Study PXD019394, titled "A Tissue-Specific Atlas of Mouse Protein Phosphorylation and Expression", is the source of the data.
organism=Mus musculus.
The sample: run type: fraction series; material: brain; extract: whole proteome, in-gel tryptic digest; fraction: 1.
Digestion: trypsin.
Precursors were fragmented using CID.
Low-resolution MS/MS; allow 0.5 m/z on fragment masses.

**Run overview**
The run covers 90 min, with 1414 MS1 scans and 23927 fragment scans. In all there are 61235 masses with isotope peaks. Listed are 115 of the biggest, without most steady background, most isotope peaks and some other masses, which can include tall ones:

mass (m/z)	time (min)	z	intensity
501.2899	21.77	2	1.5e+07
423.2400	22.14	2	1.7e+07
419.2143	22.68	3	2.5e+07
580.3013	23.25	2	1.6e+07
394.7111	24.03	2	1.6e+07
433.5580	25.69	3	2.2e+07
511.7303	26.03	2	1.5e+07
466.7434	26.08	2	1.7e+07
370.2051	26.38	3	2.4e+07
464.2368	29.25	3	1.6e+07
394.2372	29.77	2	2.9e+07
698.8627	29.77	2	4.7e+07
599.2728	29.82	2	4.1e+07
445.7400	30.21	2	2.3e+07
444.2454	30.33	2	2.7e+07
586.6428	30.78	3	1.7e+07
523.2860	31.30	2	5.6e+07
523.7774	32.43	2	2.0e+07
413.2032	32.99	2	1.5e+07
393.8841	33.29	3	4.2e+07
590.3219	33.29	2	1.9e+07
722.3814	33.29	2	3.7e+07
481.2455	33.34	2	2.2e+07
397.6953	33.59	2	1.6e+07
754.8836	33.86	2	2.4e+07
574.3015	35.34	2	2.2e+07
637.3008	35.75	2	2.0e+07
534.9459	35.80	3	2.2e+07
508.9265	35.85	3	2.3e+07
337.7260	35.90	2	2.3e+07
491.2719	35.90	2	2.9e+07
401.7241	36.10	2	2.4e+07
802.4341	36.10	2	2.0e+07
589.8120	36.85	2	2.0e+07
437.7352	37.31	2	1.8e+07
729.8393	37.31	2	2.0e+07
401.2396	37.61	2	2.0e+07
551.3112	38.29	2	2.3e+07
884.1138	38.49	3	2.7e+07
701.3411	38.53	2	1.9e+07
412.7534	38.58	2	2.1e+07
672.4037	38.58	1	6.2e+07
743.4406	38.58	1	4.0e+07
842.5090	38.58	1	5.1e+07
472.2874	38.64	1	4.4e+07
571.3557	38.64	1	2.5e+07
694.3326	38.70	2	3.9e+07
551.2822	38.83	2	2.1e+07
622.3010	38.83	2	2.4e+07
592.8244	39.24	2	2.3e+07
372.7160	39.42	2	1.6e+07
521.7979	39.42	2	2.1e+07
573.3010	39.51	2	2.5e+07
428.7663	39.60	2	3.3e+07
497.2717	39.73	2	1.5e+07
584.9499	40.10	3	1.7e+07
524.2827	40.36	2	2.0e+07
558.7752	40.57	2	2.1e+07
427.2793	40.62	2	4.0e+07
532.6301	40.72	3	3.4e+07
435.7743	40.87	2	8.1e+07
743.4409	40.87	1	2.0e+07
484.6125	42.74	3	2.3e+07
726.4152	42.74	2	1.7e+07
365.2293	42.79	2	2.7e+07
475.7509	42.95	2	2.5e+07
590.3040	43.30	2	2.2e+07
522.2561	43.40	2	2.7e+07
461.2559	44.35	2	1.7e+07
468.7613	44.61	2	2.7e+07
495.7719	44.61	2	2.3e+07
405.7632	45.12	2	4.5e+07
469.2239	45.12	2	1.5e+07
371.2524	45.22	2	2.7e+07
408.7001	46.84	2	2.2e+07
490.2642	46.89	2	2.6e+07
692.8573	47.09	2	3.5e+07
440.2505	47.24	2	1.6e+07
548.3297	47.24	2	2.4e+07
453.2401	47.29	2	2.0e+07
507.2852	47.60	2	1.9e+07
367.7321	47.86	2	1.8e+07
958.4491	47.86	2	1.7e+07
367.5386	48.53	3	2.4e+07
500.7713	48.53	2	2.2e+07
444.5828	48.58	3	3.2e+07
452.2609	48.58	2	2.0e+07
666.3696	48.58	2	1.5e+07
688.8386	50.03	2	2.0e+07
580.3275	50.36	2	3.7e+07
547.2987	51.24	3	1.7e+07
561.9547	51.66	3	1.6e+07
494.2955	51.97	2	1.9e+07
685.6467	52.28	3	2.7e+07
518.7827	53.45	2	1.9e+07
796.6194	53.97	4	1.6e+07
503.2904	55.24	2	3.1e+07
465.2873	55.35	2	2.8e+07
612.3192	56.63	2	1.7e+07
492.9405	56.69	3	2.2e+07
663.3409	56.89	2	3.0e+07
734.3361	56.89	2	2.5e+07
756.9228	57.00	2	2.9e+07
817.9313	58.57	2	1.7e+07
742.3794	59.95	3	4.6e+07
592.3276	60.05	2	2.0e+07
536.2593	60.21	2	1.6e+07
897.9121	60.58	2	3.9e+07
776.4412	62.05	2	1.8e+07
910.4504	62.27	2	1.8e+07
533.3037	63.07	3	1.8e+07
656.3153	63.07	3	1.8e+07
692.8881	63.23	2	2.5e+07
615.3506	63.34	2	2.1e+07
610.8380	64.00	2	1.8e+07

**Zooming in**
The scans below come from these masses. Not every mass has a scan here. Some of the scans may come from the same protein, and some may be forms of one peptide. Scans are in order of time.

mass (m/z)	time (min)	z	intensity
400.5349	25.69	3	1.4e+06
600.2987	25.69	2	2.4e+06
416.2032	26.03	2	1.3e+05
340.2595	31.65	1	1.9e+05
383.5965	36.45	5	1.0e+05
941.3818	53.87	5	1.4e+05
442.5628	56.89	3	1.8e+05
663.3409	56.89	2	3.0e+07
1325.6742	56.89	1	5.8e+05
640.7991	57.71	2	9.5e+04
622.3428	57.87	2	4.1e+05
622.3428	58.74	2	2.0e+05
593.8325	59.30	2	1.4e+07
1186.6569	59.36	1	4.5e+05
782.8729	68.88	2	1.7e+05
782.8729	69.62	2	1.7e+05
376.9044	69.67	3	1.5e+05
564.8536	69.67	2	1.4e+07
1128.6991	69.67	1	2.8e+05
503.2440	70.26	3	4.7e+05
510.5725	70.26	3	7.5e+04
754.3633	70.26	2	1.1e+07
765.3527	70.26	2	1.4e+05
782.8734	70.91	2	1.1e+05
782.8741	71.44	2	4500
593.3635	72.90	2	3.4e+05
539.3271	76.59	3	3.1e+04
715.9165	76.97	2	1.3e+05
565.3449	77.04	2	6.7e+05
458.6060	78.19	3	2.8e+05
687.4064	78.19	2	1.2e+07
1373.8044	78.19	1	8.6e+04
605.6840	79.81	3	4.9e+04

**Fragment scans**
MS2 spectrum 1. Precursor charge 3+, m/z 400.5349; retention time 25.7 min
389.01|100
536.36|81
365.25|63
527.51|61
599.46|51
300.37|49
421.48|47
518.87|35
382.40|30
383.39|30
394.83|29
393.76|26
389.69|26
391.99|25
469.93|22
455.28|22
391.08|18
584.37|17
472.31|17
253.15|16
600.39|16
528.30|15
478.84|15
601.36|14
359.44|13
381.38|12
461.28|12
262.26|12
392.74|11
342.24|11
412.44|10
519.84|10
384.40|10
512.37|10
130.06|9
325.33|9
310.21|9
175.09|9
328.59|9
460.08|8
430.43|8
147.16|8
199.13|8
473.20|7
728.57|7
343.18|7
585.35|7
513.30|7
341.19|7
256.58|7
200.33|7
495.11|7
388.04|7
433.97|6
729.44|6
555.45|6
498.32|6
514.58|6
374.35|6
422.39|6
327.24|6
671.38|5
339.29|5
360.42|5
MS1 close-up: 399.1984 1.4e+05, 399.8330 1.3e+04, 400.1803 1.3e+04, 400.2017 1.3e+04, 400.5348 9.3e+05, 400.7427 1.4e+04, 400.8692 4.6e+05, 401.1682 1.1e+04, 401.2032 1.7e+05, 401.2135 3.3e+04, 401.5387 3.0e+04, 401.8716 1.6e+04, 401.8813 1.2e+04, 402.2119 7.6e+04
Candidates, best first: {"KDDIESLHDK": "very high"}
Source protein: Cytoplasmic dynein 1 heavy chain 1 (Dync1h1, Q9JHU4)
Peak labels: 536.36 is y9++, 527.51 is b9++, 599.46 is y5, 300.37 is y5++, 421.48 is y7++, 394.83 is precursor-H2O+++, 469.93 is b8++ or y8-H2O++, 455.28 is b4-NH3, 472.31 is b4, 600.39 is y5 M+1, 478.84 is y8++, 359.44 is b3, 262.26 is y2, 342.24 is b3-NH3, 512.37 is y4, 147.16 is y1, 473.20 is b4 M+1, 728.57 is y6, 341.19 is b3-H2O

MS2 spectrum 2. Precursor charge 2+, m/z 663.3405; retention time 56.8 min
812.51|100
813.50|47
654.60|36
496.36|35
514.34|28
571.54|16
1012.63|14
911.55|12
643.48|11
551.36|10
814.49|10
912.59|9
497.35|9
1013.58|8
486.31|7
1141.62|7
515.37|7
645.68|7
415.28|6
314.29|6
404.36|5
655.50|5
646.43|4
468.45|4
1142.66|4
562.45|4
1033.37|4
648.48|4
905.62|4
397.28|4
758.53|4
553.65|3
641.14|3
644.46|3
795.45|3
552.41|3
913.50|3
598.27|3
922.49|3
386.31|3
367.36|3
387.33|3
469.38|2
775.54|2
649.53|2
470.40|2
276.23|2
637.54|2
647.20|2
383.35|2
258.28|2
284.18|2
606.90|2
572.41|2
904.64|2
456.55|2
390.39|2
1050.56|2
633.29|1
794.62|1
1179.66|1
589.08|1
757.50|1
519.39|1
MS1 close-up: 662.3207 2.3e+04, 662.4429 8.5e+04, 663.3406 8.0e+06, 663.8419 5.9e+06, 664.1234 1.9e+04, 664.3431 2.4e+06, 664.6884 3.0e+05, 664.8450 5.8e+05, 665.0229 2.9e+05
Candidates, best first: {"LAETVFNFQEK": "very high"}
Source protein: Cytoplasmic dynein 1 heavy chain 1 (Dync1h1, Q9JHU4)
Peak labels: 812.51 is y6, 813.50 is y6 M+1, 654.60 is precursor-H2O++, 496.36 is b5-H2O, 514.34 is b5, 571.54 is y9++, 1012.63 is y8, 911.55 is y7, 643.48 is b6-H2O, 551.36 is y4, 497.35 is b5-H2O M+1, 1013.58 is y8 M+1, 1141.62 is y9, 515.37 is b5 M+1, 415.28 is b4, 314.29 is b3, 404.36 is y3, 1142.66 is y9 M+1, 905.62 is b8-NH3, 397.28 is b4-H2O, 758.53 is b7-NH3, 644.46 is b6-H2O M+1, 795.45 is y6-NH3, 552.41 is y4 M+1, 922.49 is b8, 386.31 is y3-H2O, 775.54 is b7, 276.23 is y2, 1050.56 is b9, 1179.66 is b10, 757.50 is b7-H2O

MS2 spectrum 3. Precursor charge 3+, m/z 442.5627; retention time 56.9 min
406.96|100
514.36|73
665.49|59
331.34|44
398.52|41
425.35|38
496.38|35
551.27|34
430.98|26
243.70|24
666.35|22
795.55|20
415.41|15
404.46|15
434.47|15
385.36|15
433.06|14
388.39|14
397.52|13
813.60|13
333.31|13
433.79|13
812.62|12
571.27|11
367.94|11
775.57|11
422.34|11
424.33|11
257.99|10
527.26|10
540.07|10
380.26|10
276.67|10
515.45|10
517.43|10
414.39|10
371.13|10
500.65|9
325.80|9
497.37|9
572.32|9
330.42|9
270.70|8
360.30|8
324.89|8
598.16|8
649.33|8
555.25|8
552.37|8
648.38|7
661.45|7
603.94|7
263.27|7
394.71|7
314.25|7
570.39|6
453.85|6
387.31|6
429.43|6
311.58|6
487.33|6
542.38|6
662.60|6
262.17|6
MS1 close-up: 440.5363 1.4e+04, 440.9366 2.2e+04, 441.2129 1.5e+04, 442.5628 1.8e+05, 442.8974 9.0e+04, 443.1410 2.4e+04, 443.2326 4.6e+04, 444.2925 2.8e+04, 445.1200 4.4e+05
Same neutral mass as scan 2, in a different charge state and at about the same time. Shared peaks include scan 2's b3, b4, b5, b7, y3, y4 and y6.
Candidates, best first: {"LAETVFNFQEK": "very high"}
Source protein: Cytoplasmic dynein 1 heavy chain 1 (Dync1h1, Q9JHU4)
Peak labels: 406.96 is y6++, 514.36 is b5, 665.49 is y5, 331.34 is b6++, 551.27 is y4, 666.35 is y5 M+1, 415.41 is b4, 404.46 is y3, 388.39 is b7++, 333.31 is y5++, 812.62 is y6, 775.57 is b7, 257.99 is b5++, 515.45 is b5 M+1, 552.37 is y4 M+1, 661.45 is b6, 314.25 is b3

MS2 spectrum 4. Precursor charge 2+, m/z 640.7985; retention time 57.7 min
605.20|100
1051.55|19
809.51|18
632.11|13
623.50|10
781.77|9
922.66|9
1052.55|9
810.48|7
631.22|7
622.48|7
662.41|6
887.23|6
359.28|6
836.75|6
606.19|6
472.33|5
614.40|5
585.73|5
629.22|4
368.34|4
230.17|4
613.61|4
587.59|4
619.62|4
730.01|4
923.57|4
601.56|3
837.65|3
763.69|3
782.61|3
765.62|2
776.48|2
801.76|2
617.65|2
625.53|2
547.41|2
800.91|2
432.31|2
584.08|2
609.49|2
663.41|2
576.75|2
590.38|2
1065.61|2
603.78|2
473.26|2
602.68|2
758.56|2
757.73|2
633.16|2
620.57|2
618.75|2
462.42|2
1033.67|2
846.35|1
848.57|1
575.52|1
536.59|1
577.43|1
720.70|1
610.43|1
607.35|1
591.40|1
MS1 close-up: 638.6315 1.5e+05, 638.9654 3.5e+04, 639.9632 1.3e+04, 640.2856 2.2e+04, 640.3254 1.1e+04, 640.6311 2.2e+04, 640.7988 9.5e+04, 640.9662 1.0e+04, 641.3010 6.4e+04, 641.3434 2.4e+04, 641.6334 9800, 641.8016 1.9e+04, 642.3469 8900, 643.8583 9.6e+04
Candidates, best first: {"TQEIFDDWAR": "very high"}
Source protein: Cytoplasmic dynein 1 heavy chain 1 (Dync1h1, Q9JHU4)
Peak labels: 1051.55 is y8, 809.51 is y6, 632.11 is precursor-H2O++, 922.66 is y7, 1052.55 is y8 M+1, 810.48 is y6 M+1, 662.41 is y5, 359.28 is b3, 472.33 is b4, 230.17 is b2, 923.57 is y7 M+1, 601.56 is b5-H2O, 547.41 is y4, 432.31 is y3, 663.41 is y5 M+1, 473.26 is b4 M+1

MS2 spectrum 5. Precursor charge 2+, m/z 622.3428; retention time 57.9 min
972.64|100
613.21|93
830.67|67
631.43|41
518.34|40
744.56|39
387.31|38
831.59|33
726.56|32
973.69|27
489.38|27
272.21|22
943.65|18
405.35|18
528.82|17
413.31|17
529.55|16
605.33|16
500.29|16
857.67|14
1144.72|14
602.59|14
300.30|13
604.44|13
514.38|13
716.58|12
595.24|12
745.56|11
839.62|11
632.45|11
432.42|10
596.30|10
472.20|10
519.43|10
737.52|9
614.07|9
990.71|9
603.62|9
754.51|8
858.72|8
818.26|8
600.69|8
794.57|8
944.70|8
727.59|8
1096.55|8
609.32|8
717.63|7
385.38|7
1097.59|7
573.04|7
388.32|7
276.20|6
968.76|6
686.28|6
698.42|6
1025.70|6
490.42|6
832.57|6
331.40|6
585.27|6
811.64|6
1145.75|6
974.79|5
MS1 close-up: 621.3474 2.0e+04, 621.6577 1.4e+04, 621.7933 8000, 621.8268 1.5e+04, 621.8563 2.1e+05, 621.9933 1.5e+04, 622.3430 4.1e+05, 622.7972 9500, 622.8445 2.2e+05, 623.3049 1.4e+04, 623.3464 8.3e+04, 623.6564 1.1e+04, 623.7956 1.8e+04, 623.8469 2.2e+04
Candidates, best first: {"VD(cam)DLLIIEEK": "moderate", "(cam)-VDDLLIIEEK": "very low"}
Source protein: Cytoplasmic dynein 1 heavy chain 1 (Dync1h1, Q9JHU4)
Peak labels under the best match: 972.64 is y8, 613.21 is precursor-H2O++, 631.43 is y5, 518.34 is y4, 744.56 is y6, 387.31 is b3, 726.56 is b6, 973.69 is y8 M+1, 272.21 is b2, 405.35 is y3, 500.29 is b4, 857.67 is y7, 1144.72 is y9, 745.56 is y6 M+1, 839.62 is b7, 632.45 is y5 M+1, 519.43 is y4 M+1, 858.72 is y7 M+1, 573.04 is y9++, 276.20 is y2, 968.76 is b8, 698.42 is a6, 811.64 is a7, 1145.75 is y9 M+1

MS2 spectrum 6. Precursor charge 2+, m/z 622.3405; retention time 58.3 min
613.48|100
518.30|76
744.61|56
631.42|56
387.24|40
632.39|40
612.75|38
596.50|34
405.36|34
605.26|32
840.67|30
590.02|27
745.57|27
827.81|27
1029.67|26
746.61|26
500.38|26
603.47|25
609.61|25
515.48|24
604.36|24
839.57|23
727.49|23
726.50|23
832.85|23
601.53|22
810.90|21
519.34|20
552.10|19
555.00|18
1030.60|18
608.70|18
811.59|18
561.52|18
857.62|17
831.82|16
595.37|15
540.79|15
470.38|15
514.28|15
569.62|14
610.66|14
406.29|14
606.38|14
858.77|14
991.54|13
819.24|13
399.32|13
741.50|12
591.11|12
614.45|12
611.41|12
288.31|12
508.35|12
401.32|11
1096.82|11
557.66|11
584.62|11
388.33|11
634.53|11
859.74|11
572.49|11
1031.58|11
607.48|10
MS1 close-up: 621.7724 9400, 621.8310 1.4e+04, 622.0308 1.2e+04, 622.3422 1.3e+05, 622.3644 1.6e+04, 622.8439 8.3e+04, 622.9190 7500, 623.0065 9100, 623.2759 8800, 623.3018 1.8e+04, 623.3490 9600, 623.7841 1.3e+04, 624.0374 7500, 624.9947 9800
Candidates, best first: {"VDD(cam)LLIIEEK": "moderate"}
Source protein: Cytoplasmic dynein 1 heavy chain 1 (Dync1h1, Q9JHU4), if the peptide is right
Peak labels: 518.30 is y4, 744.61 is y6, 631.42 is y5, 387.24 is b3, 405.36 is y3, 745.57 is y6 M+1, 1029.67 is y8, 500.38 is b4 or y4-H2O, 515.48 is y8++, 839.57 is b7, 727.49 is y6-NH3, 726.50 is b6, 519.34 is y4 M+1, 1030.60 is y8 M+1, 811.59 is a7, 857.62 is y7, 595.37 is b5-H2O, 388.33 is b3 M+1

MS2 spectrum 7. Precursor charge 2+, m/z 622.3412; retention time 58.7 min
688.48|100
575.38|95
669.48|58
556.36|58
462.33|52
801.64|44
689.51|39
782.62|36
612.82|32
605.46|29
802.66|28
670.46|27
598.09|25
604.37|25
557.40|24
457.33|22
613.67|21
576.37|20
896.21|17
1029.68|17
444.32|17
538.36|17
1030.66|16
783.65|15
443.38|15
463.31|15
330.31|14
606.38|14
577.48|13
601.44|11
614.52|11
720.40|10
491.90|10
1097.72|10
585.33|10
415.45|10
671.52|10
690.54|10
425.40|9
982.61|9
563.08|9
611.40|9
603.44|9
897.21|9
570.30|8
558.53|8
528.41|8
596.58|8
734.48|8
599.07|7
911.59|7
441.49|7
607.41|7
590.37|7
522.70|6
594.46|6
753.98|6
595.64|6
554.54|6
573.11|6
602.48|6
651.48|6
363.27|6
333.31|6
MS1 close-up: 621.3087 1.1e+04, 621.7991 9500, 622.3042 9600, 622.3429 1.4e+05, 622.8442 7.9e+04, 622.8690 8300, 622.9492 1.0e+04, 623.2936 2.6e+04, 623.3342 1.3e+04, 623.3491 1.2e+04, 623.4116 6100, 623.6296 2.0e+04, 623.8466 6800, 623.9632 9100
Candidates, best first: {"VDDLLIIEE(cam)K": "moderate"}
Source protein: Cytoplasmic dynein 1 heavy chain 1 (Dync1h1, Q9JHU4), if the peptide is right
Peak labels: 688.48 is y5, 575.38 is y4, 669.48 is b6, 556.36 is b5, 462.33 is y3, 801.64 is y6, 689.51 is y5 M+1, 782.62 is b7, 802.66 is y6 M+1, 576.37 is y4 M+1, 1029.68 is y8, 444.32 is y3-H2O, 538.36 is b5-H2O, 783.65 is b7 M+1, 443.38 is b4, 463.31 is y3 M+1, 330.31 is b3, 1097.72 is b9, 528.41 is a5, 911.59 is b8, 573.11 is y9++, 651.48 is b6-H2O, 333.31 is y2

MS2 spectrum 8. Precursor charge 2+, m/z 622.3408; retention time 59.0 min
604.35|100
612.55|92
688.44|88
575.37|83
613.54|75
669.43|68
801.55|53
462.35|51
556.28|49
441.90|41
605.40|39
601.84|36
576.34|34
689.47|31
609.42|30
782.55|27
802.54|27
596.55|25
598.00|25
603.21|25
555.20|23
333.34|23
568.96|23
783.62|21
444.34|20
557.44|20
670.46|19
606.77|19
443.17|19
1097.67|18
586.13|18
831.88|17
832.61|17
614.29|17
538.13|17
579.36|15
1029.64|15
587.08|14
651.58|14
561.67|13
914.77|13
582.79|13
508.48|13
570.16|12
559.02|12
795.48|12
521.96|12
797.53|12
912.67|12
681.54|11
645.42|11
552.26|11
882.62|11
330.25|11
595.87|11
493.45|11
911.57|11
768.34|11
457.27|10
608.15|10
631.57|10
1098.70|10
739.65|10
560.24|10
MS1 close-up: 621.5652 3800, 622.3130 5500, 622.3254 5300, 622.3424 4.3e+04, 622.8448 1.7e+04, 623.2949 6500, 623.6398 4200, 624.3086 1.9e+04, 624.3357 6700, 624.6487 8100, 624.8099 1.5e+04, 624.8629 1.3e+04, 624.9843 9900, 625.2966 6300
Candidates, best first: {"VDDLLIIEE(cam)K": "high"}
Source protein: Cytoplasmic dynein 1 heavy chain 1 (Dync1h1, Q9JHU4)
Peak labels: 688.44 is y5, 575.37 is y4, 669.43 is b6, 801.55 is y6, 462.35 is y3, 556.28 is b5, 576.34 is y4 M+1, 689.47 is y5 M+1, 782.55 is b7, 802.54 is y6 M+1, 333.34 is y2, 557.44 is b5 M+1, 443.17 is b4, 1097.67 is b9, 1029.64 is y8, 914.77 is y7, 330.25 is b3, 911.57 is b8, 1098.70 is b9 M+1

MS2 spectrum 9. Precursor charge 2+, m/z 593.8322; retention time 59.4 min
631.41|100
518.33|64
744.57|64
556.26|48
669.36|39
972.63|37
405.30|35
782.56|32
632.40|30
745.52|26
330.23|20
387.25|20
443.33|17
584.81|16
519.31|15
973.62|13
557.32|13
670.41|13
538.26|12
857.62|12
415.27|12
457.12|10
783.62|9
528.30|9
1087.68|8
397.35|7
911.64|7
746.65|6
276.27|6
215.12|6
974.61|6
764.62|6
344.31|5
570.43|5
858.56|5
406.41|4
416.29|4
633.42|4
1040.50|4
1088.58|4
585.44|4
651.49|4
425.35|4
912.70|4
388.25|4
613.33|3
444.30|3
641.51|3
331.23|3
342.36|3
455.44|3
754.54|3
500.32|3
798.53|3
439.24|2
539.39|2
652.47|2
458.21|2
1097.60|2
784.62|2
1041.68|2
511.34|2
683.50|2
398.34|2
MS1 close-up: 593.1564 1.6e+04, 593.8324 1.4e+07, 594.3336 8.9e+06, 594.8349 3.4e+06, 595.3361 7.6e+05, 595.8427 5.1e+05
Against scan 8, the neutral mass is about 57.02 Da lighter. The peaks in common include scan 8's b3, b4, b5, b6, b7 and b8. Moved by the same mass: that scan's b9 to 1040.50, y2 to 276.27, y3 to 405.30, y4 to 518.33, y5 to 631.41.
Candidates, best first: {"VDDLLIIEEK": "very high"}
Source protein: Cytoplasmic dynein 1 heavy chain 1 (Dync1h1, Q9JHU4)
Peak labels: 631.41 is y5, 518.33 is y4, 744.57 is y6, 556.26 is b5, 669.36 is b6, 972.63 is y8, 405.30 is y3, 782.56 is b7, 632.40 is y5 M+1, 745.52 is y6 M+1, 330.23 is b3, 387.25 is y3-H2O, 443.33 is b4, 584.81 is precursor-H2O++, 519.31 is y4 M+1, 973.62 is y8 M+1, 557.32 is b5 M+1, 670.41 is b6 M+1, 857.62 is y7, 415.27 is a4, 783.62 is b7 M+1, 1087.68 is y9, 911.64 is b8, 276.27 is y2, 215.12 is b2, 764.62 is b7-H2O, 858.56 is y7 M+1, 406.41 is y3 M+1, 1040.50 is b9, 1088.58 is y9 M+1, 651.49 is b6-H2O, 425.35 is b4-H2O, 912.70 is b8 M+1, 444.30 is b4 M+1, 641.51 is a6, 754.54 is a7, 500.32 is y4-H2O, 1041.68 is b9 M+1

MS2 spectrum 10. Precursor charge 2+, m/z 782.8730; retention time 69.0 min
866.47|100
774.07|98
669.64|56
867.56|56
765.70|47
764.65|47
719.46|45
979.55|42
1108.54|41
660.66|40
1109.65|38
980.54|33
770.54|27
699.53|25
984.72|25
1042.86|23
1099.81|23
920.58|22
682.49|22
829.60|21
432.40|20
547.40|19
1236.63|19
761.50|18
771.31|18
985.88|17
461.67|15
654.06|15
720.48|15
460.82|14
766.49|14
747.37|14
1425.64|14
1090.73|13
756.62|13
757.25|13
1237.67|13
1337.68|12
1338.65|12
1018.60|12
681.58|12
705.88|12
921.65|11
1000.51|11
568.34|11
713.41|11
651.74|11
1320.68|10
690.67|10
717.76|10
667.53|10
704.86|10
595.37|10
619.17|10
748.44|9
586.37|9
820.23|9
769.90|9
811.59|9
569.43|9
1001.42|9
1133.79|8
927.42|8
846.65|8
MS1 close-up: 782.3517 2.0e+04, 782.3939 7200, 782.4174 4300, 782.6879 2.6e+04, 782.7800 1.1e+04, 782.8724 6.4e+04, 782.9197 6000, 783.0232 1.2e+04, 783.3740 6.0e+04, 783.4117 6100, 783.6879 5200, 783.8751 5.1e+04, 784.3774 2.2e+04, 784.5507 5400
Candidates, best first: {"LNTQEIFD(cam)DWAR": "high"}
Source protein: Cytoplasmic dynein 1 heavy chain 1 (Dync1h1, Q9JHU4)
Peak labels: 866.47 is y6, 774.07 is precursor-H2O++, 669.64 is y10++, 867.56 is y6 M+1, 719.46 is y5, 979.55 is y7, 1108.54 is y8, 980.54 is y7 M+1, 699.53 is b6, 682.49 is b6-NH3, 829.60 is b7-NH3, 432.40 is y3, 547.40 is y4, 1236.63 is y9, 720.48 is y5 M+1, 1237.67 is y9 M+1, 1337.68 is y10, 1338.65 is y10 M+1, 1018.60 is b8, 1000.51 is b8-H2O, 568.34 is b5-H2O, 1320.68 is y10-NH3, 619.17 is y9++, 586.37 is b5, 1001.42 is b8-H2O M+1, 846.65 is b7

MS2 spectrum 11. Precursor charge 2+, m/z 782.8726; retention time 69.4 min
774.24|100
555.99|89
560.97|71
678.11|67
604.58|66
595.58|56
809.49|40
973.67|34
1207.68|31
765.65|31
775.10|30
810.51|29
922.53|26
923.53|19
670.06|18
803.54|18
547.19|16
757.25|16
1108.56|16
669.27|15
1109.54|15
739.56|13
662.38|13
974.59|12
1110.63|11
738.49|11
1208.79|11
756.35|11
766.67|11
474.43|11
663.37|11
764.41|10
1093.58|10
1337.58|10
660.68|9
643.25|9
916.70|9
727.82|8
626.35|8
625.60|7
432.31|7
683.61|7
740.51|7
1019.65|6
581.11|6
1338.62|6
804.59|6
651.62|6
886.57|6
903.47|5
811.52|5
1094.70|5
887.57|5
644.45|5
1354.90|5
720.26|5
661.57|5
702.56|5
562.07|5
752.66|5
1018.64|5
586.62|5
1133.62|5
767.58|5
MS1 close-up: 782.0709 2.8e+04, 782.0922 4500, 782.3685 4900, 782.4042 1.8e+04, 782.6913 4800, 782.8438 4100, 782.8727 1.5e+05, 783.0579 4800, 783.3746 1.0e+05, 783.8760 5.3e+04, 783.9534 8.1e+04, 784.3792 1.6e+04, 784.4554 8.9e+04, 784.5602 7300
The same precursor as scan 10 and at about the same time. A modification may sit on another residue here, which would move the fragments between the two sites. Recurring here: scan 10's b8, y3, y4, y8 and y10.
Candidates, best first: {"LNTQE(cam)IFDDWAR": "high"}
Source protein: Cytoplasmic dynein 1 heavy chain 1 (Dync1h1, Q9JHU4)
Peak labels: 774.24 is precursor-H2O++, 809.49 is y6, 922.53 is y7, 923.53 is y7 M+1, 547.19 is y4, 1108.56 is y8, 662.38 is y5, 738.49 is b6-H2O, 756.35 is b6, 1337.58 is y10, 643.25 is b5, 626.35 is b5-NH3, 432.31 is y3, 1338.62 is y10 M+1, 886.57 is b7-NH3, 903.47 is b7, 1018.64 is b8, 1133.62 is b9

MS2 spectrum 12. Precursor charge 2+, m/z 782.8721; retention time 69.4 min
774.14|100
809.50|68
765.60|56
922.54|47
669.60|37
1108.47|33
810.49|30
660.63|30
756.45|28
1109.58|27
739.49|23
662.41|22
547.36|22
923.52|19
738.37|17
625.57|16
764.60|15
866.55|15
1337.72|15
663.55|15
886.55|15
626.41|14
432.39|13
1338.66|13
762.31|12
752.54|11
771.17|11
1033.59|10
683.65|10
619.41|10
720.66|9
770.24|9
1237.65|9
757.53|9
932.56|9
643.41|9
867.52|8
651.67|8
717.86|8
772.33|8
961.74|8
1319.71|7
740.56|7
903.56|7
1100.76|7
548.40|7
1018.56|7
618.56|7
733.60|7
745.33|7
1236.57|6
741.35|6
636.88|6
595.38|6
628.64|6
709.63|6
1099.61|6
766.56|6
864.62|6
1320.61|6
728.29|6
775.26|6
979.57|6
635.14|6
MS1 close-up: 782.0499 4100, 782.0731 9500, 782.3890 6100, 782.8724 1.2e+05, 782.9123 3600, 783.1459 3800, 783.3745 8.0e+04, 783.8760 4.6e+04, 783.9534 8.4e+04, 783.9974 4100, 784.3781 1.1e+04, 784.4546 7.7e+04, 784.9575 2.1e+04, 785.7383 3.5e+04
Same precursor as scan 11 and at about the same time. Shared peaks include scan 11's b8, y3, y4, y5, y6, y7, y8 and y10.
Candidates, best first: {"LNTQE(cam)IFDDWAR": "high"}
Source protein: Cytoplasmic dynein 1 heavy chain 1 (Dync1h1, Q9JHU4)
Peak labels: 774.14 is precursor-H2O++, 809.50 is y6, 922.54 is y7, 669.60 is y10++, 1108.47 is y8, 810.49 is y6 M+1, 756.45 is b6, 1109.58 is y8 M+1, 739.49 is b6-NH3, 662.41 is y5, 547.36 is y4, 923.52 is y7 M+1, 1337.72 is y10, 886.55 is b7-NH3, 432.39 is y3, 1338.66 is y10 M+1, 757.53 is b6 M+1, 643.41 is b5, 740.56 is b6-NH3 M+1, 903.56 is b7, 548.40 is y4 M+1, 1018.56 is b8, 1236.57 is y9

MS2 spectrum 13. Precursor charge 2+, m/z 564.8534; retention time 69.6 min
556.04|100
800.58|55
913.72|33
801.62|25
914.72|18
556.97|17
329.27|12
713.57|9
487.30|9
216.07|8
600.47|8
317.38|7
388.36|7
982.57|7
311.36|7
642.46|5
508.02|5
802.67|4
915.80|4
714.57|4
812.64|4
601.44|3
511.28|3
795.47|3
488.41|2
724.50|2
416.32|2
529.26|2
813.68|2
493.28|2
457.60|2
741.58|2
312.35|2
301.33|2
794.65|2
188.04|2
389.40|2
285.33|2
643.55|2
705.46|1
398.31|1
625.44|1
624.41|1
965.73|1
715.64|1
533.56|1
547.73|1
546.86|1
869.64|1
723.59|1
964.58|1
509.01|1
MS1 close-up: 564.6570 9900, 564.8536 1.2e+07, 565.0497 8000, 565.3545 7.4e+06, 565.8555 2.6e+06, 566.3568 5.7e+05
Candidates, best first: {"NTISLLVAGLK": "very high"}
Source protein: Cytoplasmic dynein 1 heavy chain 1 (Dync1h1, Q9JHU4)
Peak labels: 556.04 is precursor-H2O++, 800.58 is y8, 913.72 is y9, 801.62 is y8 M+1, 914.72 is y9 M+1, 329.27 is b3, 713.57 is y7, 487.30 is y5, 216.07 is b2, 600.47 is y6, 317.38 is y3, 388.36 is y4, 982.57 is b10, 311.36 is b3-H2O, 642.46 is b6, 508.02 is y10++, 714.57 is y7 M+1, 812.64 is b8, 601.44 is y6 M+1, 511.28 is b5-H2O, 795.47 is b8-NH3, 488.41 is y5 M+1, 724.50 is b7-NH3, 416.32 is b4, 529.26 is b5, 813.68 is b8 M+1, 457.60 is y9++, 741.58 is b7, 389.40 is y4 M+1, 643.55 is b6 M+1

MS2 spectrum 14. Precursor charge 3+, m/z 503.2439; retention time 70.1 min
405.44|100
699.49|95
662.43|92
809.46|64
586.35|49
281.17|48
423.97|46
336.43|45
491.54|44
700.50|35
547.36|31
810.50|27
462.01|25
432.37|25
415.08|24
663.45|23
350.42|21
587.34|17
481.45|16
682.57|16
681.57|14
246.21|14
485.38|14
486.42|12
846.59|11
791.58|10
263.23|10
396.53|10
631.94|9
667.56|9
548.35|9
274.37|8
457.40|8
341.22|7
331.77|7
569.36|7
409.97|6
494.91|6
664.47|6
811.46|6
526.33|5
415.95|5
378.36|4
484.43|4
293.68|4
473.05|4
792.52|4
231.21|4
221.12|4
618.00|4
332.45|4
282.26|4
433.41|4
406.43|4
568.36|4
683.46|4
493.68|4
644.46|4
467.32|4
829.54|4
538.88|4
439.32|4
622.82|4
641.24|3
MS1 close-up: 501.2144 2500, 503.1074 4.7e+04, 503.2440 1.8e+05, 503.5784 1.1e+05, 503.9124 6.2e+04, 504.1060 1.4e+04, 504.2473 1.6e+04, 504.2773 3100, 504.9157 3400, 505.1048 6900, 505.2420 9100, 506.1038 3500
Compared with scan 12, the neutral mass is about 57.02 Da lighter. Shared peaks include that scan's y3, y4, y5 and y6. Moved by the same mass: scan 12's b5 to 586.35, b6 to 699.49, b7 to 846.59.
Candidates, best first: {"LNTQEIFDDWAR": "very high"}
Source protein: Cytoplasmic dynein 1 heavy chain 1 (Dync1h1, Q9JHU4)
Peak labels: 405.44 is y6++, 699.49 is b6, 662.43 is y5, 809.46 is y6, 586.35 is b5, 423.97 is b7++, 700.50 is b6 M+1, 547.36 is y4, 810.50 is y6 M+1, 462.01 is y7++, 432.37 is y3, 663.45 is y5 M+1, 350.42 is b6++, 587.34 is b5 M+1, 481.45 is b8++, 246.21 is y2, 846.59 is b7, 631.94 is b10++ or y10-H2O++, 667.56 is b11++, 548.35 is y4 M+1, 274.37 is y4++, 457.40 is b4, 331.77 is y5++, 569.36 is b5-NH3, 526.33 is y8++, 433.41 is y3 M+1, 568.36 is b5-H2O, 644.46 is y5-H2O, 829.54 is b7-NH3, 538.88 is b9++, 439.32 is b4-H2O

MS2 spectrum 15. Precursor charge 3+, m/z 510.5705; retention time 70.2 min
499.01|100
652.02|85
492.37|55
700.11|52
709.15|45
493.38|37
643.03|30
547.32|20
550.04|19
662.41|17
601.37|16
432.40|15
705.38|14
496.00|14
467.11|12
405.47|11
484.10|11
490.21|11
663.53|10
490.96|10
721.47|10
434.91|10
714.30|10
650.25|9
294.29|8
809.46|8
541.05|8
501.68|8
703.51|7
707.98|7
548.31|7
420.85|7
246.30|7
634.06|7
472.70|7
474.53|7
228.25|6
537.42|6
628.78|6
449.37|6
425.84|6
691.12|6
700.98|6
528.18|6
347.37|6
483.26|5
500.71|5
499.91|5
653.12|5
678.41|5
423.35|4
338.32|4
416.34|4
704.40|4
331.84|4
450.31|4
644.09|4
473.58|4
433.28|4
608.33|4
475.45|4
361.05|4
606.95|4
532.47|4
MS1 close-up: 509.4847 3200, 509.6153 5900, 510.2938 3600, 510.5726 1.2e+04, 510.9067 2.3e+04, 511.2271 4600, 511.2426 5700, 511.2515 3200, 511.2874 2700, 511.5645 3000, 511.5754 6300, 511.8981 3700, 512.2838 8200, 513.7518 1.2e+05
Relative to scan 14, the neutral mass is about 21.98 Da heavier. Shared peaks include that scan's y2, y3, y4, y5, y6 and y6++. Moved by the same mass, divided by the ion's charge: scan 14's b5 to 608.33, b6 to 721.47, b7++ to 434.91, b8++ to 492.37, b9++ to 550.04.
Candidates, best first: {"LNTQEIFDDWAR with a sodium ion in place of a proton (+21.982 Da); the site is not settled": "high"}
Source protein: Cytoplasmic dynein 1 heavy chain 1 (Dync1h1, Q9JHU4)
Peak labels: 652.02 is y10++, 492.37 is b8++, 700.11 is y11-H2O++, 709.15 is y11++, 643.03 is b10++, 547.32 is y4, 550.04 is b9++, 662.41 is y5, 601.37 is y9++, 432.40 is y3, 405.47 is y6++, 721.47 is b6, 434.91 is b7++, 809.46 is y6, 548.31 is y4 M+1, 246.30 is y2, 537.42 is y8++, 433.28 is y3 M+1, 608.33 is b5

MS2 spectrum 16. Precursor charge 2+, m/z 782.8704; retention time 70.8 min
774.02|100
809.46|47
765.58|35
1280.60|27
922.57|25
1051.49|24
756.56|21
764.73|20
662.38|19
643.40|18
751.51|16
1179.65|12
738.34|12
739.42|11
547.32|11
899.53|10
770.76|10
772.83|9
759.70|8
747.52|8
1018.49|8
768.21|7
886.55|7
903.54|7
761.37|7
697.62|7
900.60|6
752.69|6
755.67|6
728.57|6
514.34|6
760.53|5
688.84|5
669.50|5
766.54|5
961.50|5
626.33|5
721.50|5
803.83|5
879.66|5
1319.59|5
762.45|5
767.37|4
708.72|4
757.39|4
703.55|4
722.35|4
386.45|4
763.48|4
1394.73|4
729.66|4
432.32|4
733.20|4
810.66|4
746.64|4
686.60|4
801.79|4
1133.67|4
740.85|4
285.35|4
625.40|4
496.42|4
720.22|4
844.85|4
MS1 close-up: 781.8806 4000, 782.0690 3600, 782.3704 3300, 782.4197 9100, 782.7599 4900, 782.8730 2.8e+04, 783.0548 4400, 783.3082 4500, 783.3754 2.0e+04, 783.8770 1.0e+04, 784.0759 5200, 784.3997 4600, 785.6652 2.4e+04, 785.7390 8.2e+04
Same precursor as scan 12. A modification may sit on another residue here, which would move the fragments between the two sites. The peaks in common include that scan's b6, b7, b8, y3, y4, y5, y6 and y7.
Candidates, best first: {"(cam)-LNTQEIFDDWAR": "moderate"}
Source protein: Cytoplasmic dynein 1 heavy chain 1 (Dync1h1, Q9JHU4), if the peptide is right
Peak labels: 774.02 is precursor-H2O++, 809.46 is y6, 1280.60 is y10, 922.57 is y7, 1051.49 is y8, 756.56 is b6, 662.38 is y5, 643.40 is b5, 1179.65 is y9, 738.34 is b6-H2O, 547.32 is y4, 1018.49 is b8, 886.55 is b7-NH3, 903.54 is b7, 728.57 is a6, 514.34 is b4, 626.33 is b5-NH3, 1319.59 is b10, 757.39 is b6 M+1, 1394.73 is y11, 432.32 is y3, 810.66 is y6 M+1, 1133.67 is b9, 285.35 is b2, 625.40 is b5-H2O, 496.42 is b4-H2O

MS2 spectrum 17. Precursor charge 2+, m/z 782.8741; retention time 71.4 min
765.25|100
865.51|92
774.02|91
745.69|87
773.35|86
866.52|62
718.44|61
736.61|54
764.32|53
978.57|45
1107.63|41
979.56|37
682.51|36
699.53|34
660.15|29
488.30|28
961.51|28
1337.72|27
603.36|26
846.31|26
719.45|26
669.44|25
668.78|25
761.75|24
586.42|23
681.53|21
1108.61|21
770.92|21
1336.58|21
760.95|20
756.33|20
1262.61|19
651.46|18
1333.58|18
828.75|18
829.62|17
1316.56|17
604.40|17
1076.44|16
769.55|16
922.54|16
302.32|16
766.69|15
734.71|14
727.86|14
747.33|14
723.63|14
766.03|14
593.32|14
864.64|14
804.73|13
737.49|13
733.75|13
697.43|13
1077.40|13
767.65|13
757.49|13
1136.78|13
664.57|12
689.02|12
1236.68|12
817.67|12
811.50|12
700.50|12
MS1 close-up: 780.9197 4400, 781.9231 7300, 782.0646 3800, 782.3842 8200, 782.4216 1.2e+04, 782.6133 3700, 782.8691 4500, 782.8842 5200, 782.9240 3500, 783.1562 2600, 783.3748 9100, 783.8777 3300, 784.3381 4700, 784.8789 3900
Candidates, best first: unidentified

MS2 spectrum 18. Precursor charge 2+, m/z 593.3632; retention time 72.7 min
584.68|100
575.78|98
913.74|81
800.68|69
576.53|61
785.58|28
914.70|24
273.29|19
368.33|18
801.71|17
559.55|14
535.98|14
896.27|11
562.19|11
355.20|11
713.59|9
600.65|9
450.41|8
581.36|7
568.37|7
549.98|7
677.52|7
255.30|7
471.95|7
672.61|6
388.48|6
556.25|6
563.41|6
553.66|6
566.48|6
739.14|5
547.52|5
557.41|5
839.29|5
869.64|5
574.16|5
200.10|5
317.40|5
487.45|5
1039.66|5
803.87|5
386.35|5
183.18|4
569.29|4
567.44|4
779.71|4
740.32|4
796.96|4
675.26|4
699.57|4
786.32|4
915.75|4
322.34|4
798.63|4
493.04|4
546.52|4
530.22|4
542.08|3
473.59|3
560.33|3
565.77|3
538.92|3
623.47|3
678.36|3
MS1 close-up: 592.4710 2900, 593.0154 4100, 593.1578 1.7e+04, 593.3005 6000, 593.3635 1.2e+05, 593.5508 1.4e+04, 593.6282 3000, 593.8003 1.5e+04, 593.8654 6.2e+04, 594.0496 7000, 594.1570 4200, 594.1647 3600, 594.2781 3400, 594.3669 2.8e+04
Candidates, best first: {"(cam)-NTISLLVAGLK": "low"}
Source protein: Cytoplasmic dynein 1 heavy chain 1 (Dync1h1, Q9JHU4), if the peptide is right
Peak labels: 584.68 is precursor-H2O++, 913.74 is y9, 800.68 is y8, 914.70 is y9 M+1, 273.29 is b2, 368.33 is b3-H2O, 801.71 is y8 M+1, 713.59 is y7, 600.65 is y6, 568.37 is b5-H2O, 255.30 is b2-H2O, 388.48 is y4, 869.64 is b8, 317.40 is y3, 487.45 is y5, 1039.66 is b10, 386.35 is b3, 699.57 is b6, 798.63 is b7

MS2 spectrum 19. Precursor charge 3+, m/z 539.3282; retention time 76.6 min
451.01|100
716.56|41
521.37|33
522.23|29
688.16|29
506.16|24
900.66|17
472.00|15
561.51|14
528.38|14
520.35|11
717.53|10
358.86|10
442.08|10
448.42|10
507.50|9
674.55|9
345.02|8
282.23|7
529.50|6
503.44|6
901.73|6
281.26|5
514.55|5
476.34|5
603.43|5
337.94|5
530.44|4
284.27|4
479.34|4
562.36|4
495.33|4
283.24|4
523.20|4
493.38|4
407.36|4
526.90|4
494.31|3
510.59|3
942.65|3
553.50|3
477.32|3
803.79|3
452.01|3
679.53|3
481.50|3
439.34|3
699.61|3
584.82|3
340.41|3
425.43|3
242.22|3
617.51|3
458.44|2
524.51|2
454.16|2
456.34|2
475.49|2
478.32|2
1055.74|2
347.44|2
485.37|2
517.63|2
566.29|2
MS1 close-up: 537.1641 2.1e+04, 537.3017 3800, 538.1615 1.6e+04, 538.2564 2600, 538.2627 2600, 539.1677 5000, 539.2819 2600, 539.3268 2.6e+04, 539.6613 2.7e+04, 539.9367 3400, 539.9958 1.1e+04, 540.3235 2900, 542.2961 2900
Candidates, best first: {"LKVN(deam)FLPEIITLSK": "high"}
Source protein: Cytoplasmic dynein 1 heavy chain 1 (Dync1h1, Q9JHU4)
Peak labels: 451.01 is y8++, 716.56 is b6, 688.16 is y12++, 900.66 is y8, 472.00 is b8++, 561.51 is y5, 528.38 is b9++, 717.53 is b6 M+1, 358.86 is b6++, 442.08 is y8-H2O++, 448.42 is y4, 507.50 is y9++, 674.55 is y6, 901.73 is y8 M+1, 603.43 is b5, 562.36 is y5 M+1, 407.36 is b7++, 942.65 is b8, 439.34 is b4-NH3, 242.22 is b2, 456.34 is b4, 1055.74 is b9, 347.44 is y3

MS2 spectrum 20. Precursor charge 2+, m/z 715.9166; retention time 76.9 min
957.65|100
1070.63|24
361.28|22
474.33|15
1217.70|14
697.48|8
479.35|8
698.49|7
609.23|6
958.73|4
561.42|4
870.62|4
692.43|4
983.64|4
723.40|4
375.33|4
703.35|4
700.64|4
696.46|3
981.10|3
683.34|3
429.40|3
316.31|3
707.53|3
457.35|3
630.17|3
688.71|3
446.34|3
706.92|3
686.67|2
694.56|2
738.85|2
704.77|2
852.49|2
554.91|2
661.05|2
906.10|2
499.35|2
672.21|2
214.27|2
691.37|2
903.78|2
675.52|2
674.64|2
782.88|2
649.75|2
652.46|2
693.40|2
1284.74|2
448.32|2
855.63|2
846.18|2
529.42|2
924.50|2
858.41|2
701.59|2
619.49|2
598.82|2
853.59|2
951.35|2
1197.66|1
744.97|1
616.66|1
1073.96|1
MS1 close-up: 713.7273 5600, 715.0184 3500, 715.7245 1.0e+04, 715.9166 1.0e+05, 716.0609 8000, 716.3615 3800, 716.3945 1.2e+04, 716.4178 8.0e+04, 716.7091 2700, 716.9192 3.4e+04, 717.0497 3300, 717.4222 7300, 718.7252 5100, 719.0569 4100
Against scan 19, the neutral mass is about 185.14 Da lighter. Shared peaks include that scan's y4 and y5. Shifted by that mass: scan 19's b9 to 870.62 (b7 here).
Candidates, best first: {"VNFLPE(cam)IITLSK": "moderate"}
Source protein: Cytoplasmic dynein 1 heavy chain 1 (Dync1h1, Q9JHU4), if the peptide is right
Peak labels: 957.65 is y8, 1070.63 is y9, 361.28 is b3, 474.33 is b4, 1217.70 is y10, 479.35 is y8++, 958.73 is y8 M+1, 561.42 is y5, 870.62 is b7, 983.64 is b8, 457.35 is b4-NH3, 446.34 is a4, 852.49 is b7-H2O, 1284.74 is b11, 448.32 is y4

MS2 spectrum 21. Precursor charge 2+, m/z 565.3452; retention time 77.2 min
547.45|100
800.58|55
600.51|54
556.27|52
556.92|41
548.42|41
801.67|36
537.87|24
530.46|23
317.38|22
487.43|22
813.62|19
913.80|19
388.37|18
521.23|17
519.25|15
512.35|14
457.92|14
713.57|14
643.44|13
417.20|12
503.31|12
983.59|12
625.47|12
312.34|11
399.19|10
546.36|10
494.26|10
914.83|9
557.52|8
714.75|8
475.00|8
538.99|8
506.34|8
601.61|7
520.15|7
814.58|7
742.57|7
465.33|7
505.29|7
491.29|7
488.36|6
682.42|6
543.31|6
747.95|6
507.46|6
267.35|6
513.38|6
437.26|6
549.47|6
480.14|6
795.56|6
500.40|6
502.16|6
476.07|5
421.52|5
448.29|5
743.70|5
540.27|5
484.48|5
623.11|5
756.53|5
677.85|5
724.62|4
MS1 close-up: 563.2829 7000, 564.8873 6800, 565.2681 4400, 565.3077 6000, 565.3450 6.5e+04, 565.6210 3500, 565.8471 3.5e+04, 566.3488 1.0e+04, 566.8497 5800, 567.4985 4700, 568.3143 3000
Against scan 13, this peptide measures about 0.98 Da heavier. The peaks in common include scan 13's y3, y4, y5, y6, y7, y8 and y9.
Candidates, best first: {"N(deam)TISLLVAGLK": "very high"}
Source protein: Cytoplasmic dynein 1 heavy chain 1 (Dync1h1, Q9JHU4)
Peak labels: 800.58 is y8, 600.51 is y6, 556.27 is precursor-H2O++, 801.67 is y8 M+1, 530.46 is b5, 317.38 is y3, 487.43 is y5, 813.62 is b8, 913.80 is y9, 388.37 is y4, 512.35 is b5-H2O, 713.57 is y7, 643.44 is b6, 417.20 is b4, 983.59 is b10, 625.47 is b6-H2O, 312.34 is b3-H2O, 399.19 is b4-H2O, 914.83 is y9 M+1, 714.75 is y7 M+1, 601.61 is y6 M+1, 814.58 is b8 M+1, 742.57 is b7, 488.36 is y5 M+1, 795.56 is b8-H2O

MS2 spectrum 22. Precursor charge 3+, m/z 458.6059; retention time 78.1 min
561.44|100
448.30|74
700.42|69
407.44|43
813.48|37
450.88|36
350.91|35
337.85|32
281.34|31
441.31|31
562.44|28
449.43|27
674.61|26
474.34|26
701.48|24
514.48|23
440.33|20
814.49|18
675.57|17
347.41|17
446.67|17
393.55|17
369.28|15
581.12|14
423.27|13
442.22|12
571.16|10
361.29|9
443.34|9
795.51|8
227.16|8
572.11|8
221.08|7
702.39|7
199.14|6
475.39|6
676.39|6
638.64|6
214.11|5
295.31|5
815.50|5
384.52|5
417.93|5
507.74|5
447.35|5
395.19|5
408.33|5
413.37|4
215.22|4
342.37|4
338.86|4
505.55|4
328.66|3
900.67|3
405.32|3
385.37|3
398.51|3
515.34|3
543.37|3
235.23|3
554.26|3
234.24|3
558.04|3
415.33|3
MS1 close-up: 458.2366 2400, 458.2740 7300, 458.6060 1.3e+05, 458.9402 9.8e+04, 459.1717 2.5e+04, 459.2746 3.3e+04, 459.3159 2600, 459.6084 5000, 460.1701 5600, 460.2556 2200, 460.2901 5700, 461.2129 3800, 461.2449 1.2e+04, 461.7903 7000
Compared with scan 19, the neutral mass is about 242.17 Da lighter. The peaks in common include scan 19's y3, y4, y5, y6, y8 and y8++. Shifted by that mass, divided by the ion's charge: scan 19's b4 to 214.11 (b2 here), b5 to 361.29 (b3 here), b6 to 474.34 (b4 here), b8 to 700.42 (b6 here), b8++ to 350.91 (b6++ here).
Candidates, best first: {"VNFLPEIITLSK": "very high"}
Source protein: Cytoplasmic dynein 1 heavy chain 1 (Dync1h1, Q9JHU4)
Peak labels: 561.44 is y5, 448.30 is y4, 700.42 is b6, 407.44 is b7++, 813.48 is b7, 450.88 is y8++, 350.91 is b6++, 337.85 is y6++, 281.34 is y5++, 562.44 is y5 M+1, 449.43 is y4 M+1, 674.61 is y6, 474.34 is b4, 701.48 is b6 M+1, 514.48 is b9++, 814.49 is b7 M+1, 347.41 is y3, 393.55 is y7-H2O++, 581.12 is y10++, 571.16 is b10++, 361.29 is b3, 795.51 is b7-H2O, 475.39 is b4 M+1, 214.11 is b2, 900.67 is y8, 234.24 is y2

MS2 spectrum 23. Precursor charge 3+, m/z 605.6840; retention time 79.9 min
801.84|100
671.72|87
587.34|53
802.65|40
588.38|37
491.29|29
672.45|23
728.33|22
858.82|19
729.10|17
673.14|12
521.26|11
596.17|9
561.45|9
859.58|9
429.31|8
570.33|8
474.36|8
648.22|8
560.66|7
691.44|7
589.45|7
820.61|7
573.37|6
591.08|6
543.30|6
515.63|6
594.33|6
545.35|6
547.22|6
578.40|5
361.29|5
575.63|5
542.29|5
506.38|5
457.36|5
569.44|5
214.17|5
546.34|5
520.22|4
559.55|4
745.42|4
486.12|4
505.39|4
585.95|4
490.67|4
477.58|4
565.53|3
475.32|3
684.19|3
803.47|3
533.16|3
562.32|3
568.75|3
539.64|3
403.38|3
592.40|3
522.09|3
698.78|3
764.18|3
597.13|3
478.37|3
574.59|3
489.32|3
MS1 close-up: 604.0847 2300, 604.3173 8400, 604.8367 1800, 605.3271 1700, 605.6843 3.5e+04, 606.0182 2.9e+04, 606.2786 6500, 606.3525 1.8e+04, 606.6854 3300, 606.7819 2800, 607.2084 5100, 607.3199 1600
Candidates, best first: {"VNFLPEIITLSK(cam)EVR": "very low", "VNFLPEIITLSKE(cam)VR": "very low", "VNFLPE(cam)IITLSKEVR": "very low"}
Source protein: Cytoplasmic dynein 1 heavy chain 1 (Dync1h1, Q9JHU4), if the peptide is right
Peak labels under the best match: 801.84 is y13++, 671.72 is y11++, 672.45 is a6, 728.33 is y12++, 858.82 is y14++, 570.33 is y4-H2O, 474.36 is b4, 361.29 is b3, 214.17 is b2, 475.32 is b4 M+1

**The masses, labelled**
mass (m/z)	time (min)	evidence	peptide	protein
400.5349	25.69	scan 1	KDDIESLHDK	Dync1h1
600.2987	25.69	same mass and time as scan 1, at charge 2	KDDIESLHDK	Dync1h1
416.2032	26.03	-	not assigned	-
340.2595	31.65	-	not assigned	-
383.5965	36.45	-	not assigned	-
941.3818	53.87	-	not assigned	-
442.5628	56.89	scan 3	LAETVFNFQEK	Dync1h1
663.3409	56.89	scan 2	LAETVFNFQEK	Dync1h1
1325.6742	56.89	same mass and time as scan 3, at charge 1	LAETVFNFQEK	Dync1h1
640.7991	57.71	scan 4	TQEIFDDWAR	Dync1h1
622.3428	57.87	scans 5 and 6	VD(cam)DLLIIEEK (site uncertain)	Dync1h1
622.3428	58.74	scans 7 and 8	VDDLLIIEE(cam)K	Dync1h1
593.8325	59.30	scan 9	VDDLLIIEEK	Dync1h1
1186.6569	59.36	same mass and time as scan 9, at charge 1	VDDLLIIEEK	Dync1h1
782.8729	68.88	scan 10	LNTQEIFD(cam)DWAR	Dync1h1
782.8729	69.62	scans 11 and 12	LNTQE(cam)IFDDWAR	Dync1h1
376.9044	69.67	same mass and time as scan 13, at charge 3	NTISLLVAGLK	Dync1h1
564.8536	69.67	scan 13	NTISLLVAGLK	Dync1h1
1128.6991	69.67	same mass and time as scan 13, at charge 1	NTISLLVAGLK	Dync1h1
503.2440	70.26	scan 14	LNTQEIFDDWAR	Dync1h1
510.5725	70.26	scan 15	LNTQEIFDDWAR with a sodium ion in place of a proton (+21.982 Da); the site is not settled	Dync1h1
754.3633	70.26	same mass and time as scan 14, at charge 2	LNTQEIFDDWAR	Dync1h1
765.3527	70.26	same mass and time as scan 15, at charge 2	LNTQEIFDDWAR with a sodium ion in place of a proton (+21.982 Da); the site is not settled	Dync1h1
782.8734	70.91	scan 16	(cam)-LNTQEIFDDWAR (uncertain)	Dync1h1, if the peptide is right
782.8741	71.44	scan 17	not assigned	-
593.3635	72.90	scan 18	(cam)-NTISLLVAGLK (only a guess)	Dync1h1, if the peptide is right
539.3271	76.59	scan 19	LKVN(deam)FLPEIITLSK	Dync1h1
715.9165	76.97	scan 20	VNFLPE(cam)IITLSK (uncertain)	Dync1h1, if the peptide is right
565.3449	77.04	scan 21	N(deam)TISLLVAGLK	Dync1h1
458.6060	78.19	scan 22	VNFLPEIITLSK	Dync1h1
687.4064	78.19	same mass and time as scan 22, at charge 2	VNFLPEIITLSK	Dync1h1
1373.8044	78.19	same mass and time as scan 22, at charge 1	VNFLPEIITLSK	Dync1h1
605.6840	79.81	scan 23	VNFLPEIITLSK(cam)EVR (only a guess)	Dync1h1, if the peptide is right

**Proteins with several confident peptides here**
- Scans 1, 2, 3, 4, 5, 8, 9, 10, 11, 12, 13, 14, 15, 19, 21 and 22: 8 peptides of Cytoplasmic dynein 1 heavy chain 1 (Dync1h1, Q9JHU4). These scans cover residues 611-620, 691-702, 733-746, 797-807 and 834-854 of its 4644 residues. Scans 6, 7, 16, 18, 20 and 23 may belong here too.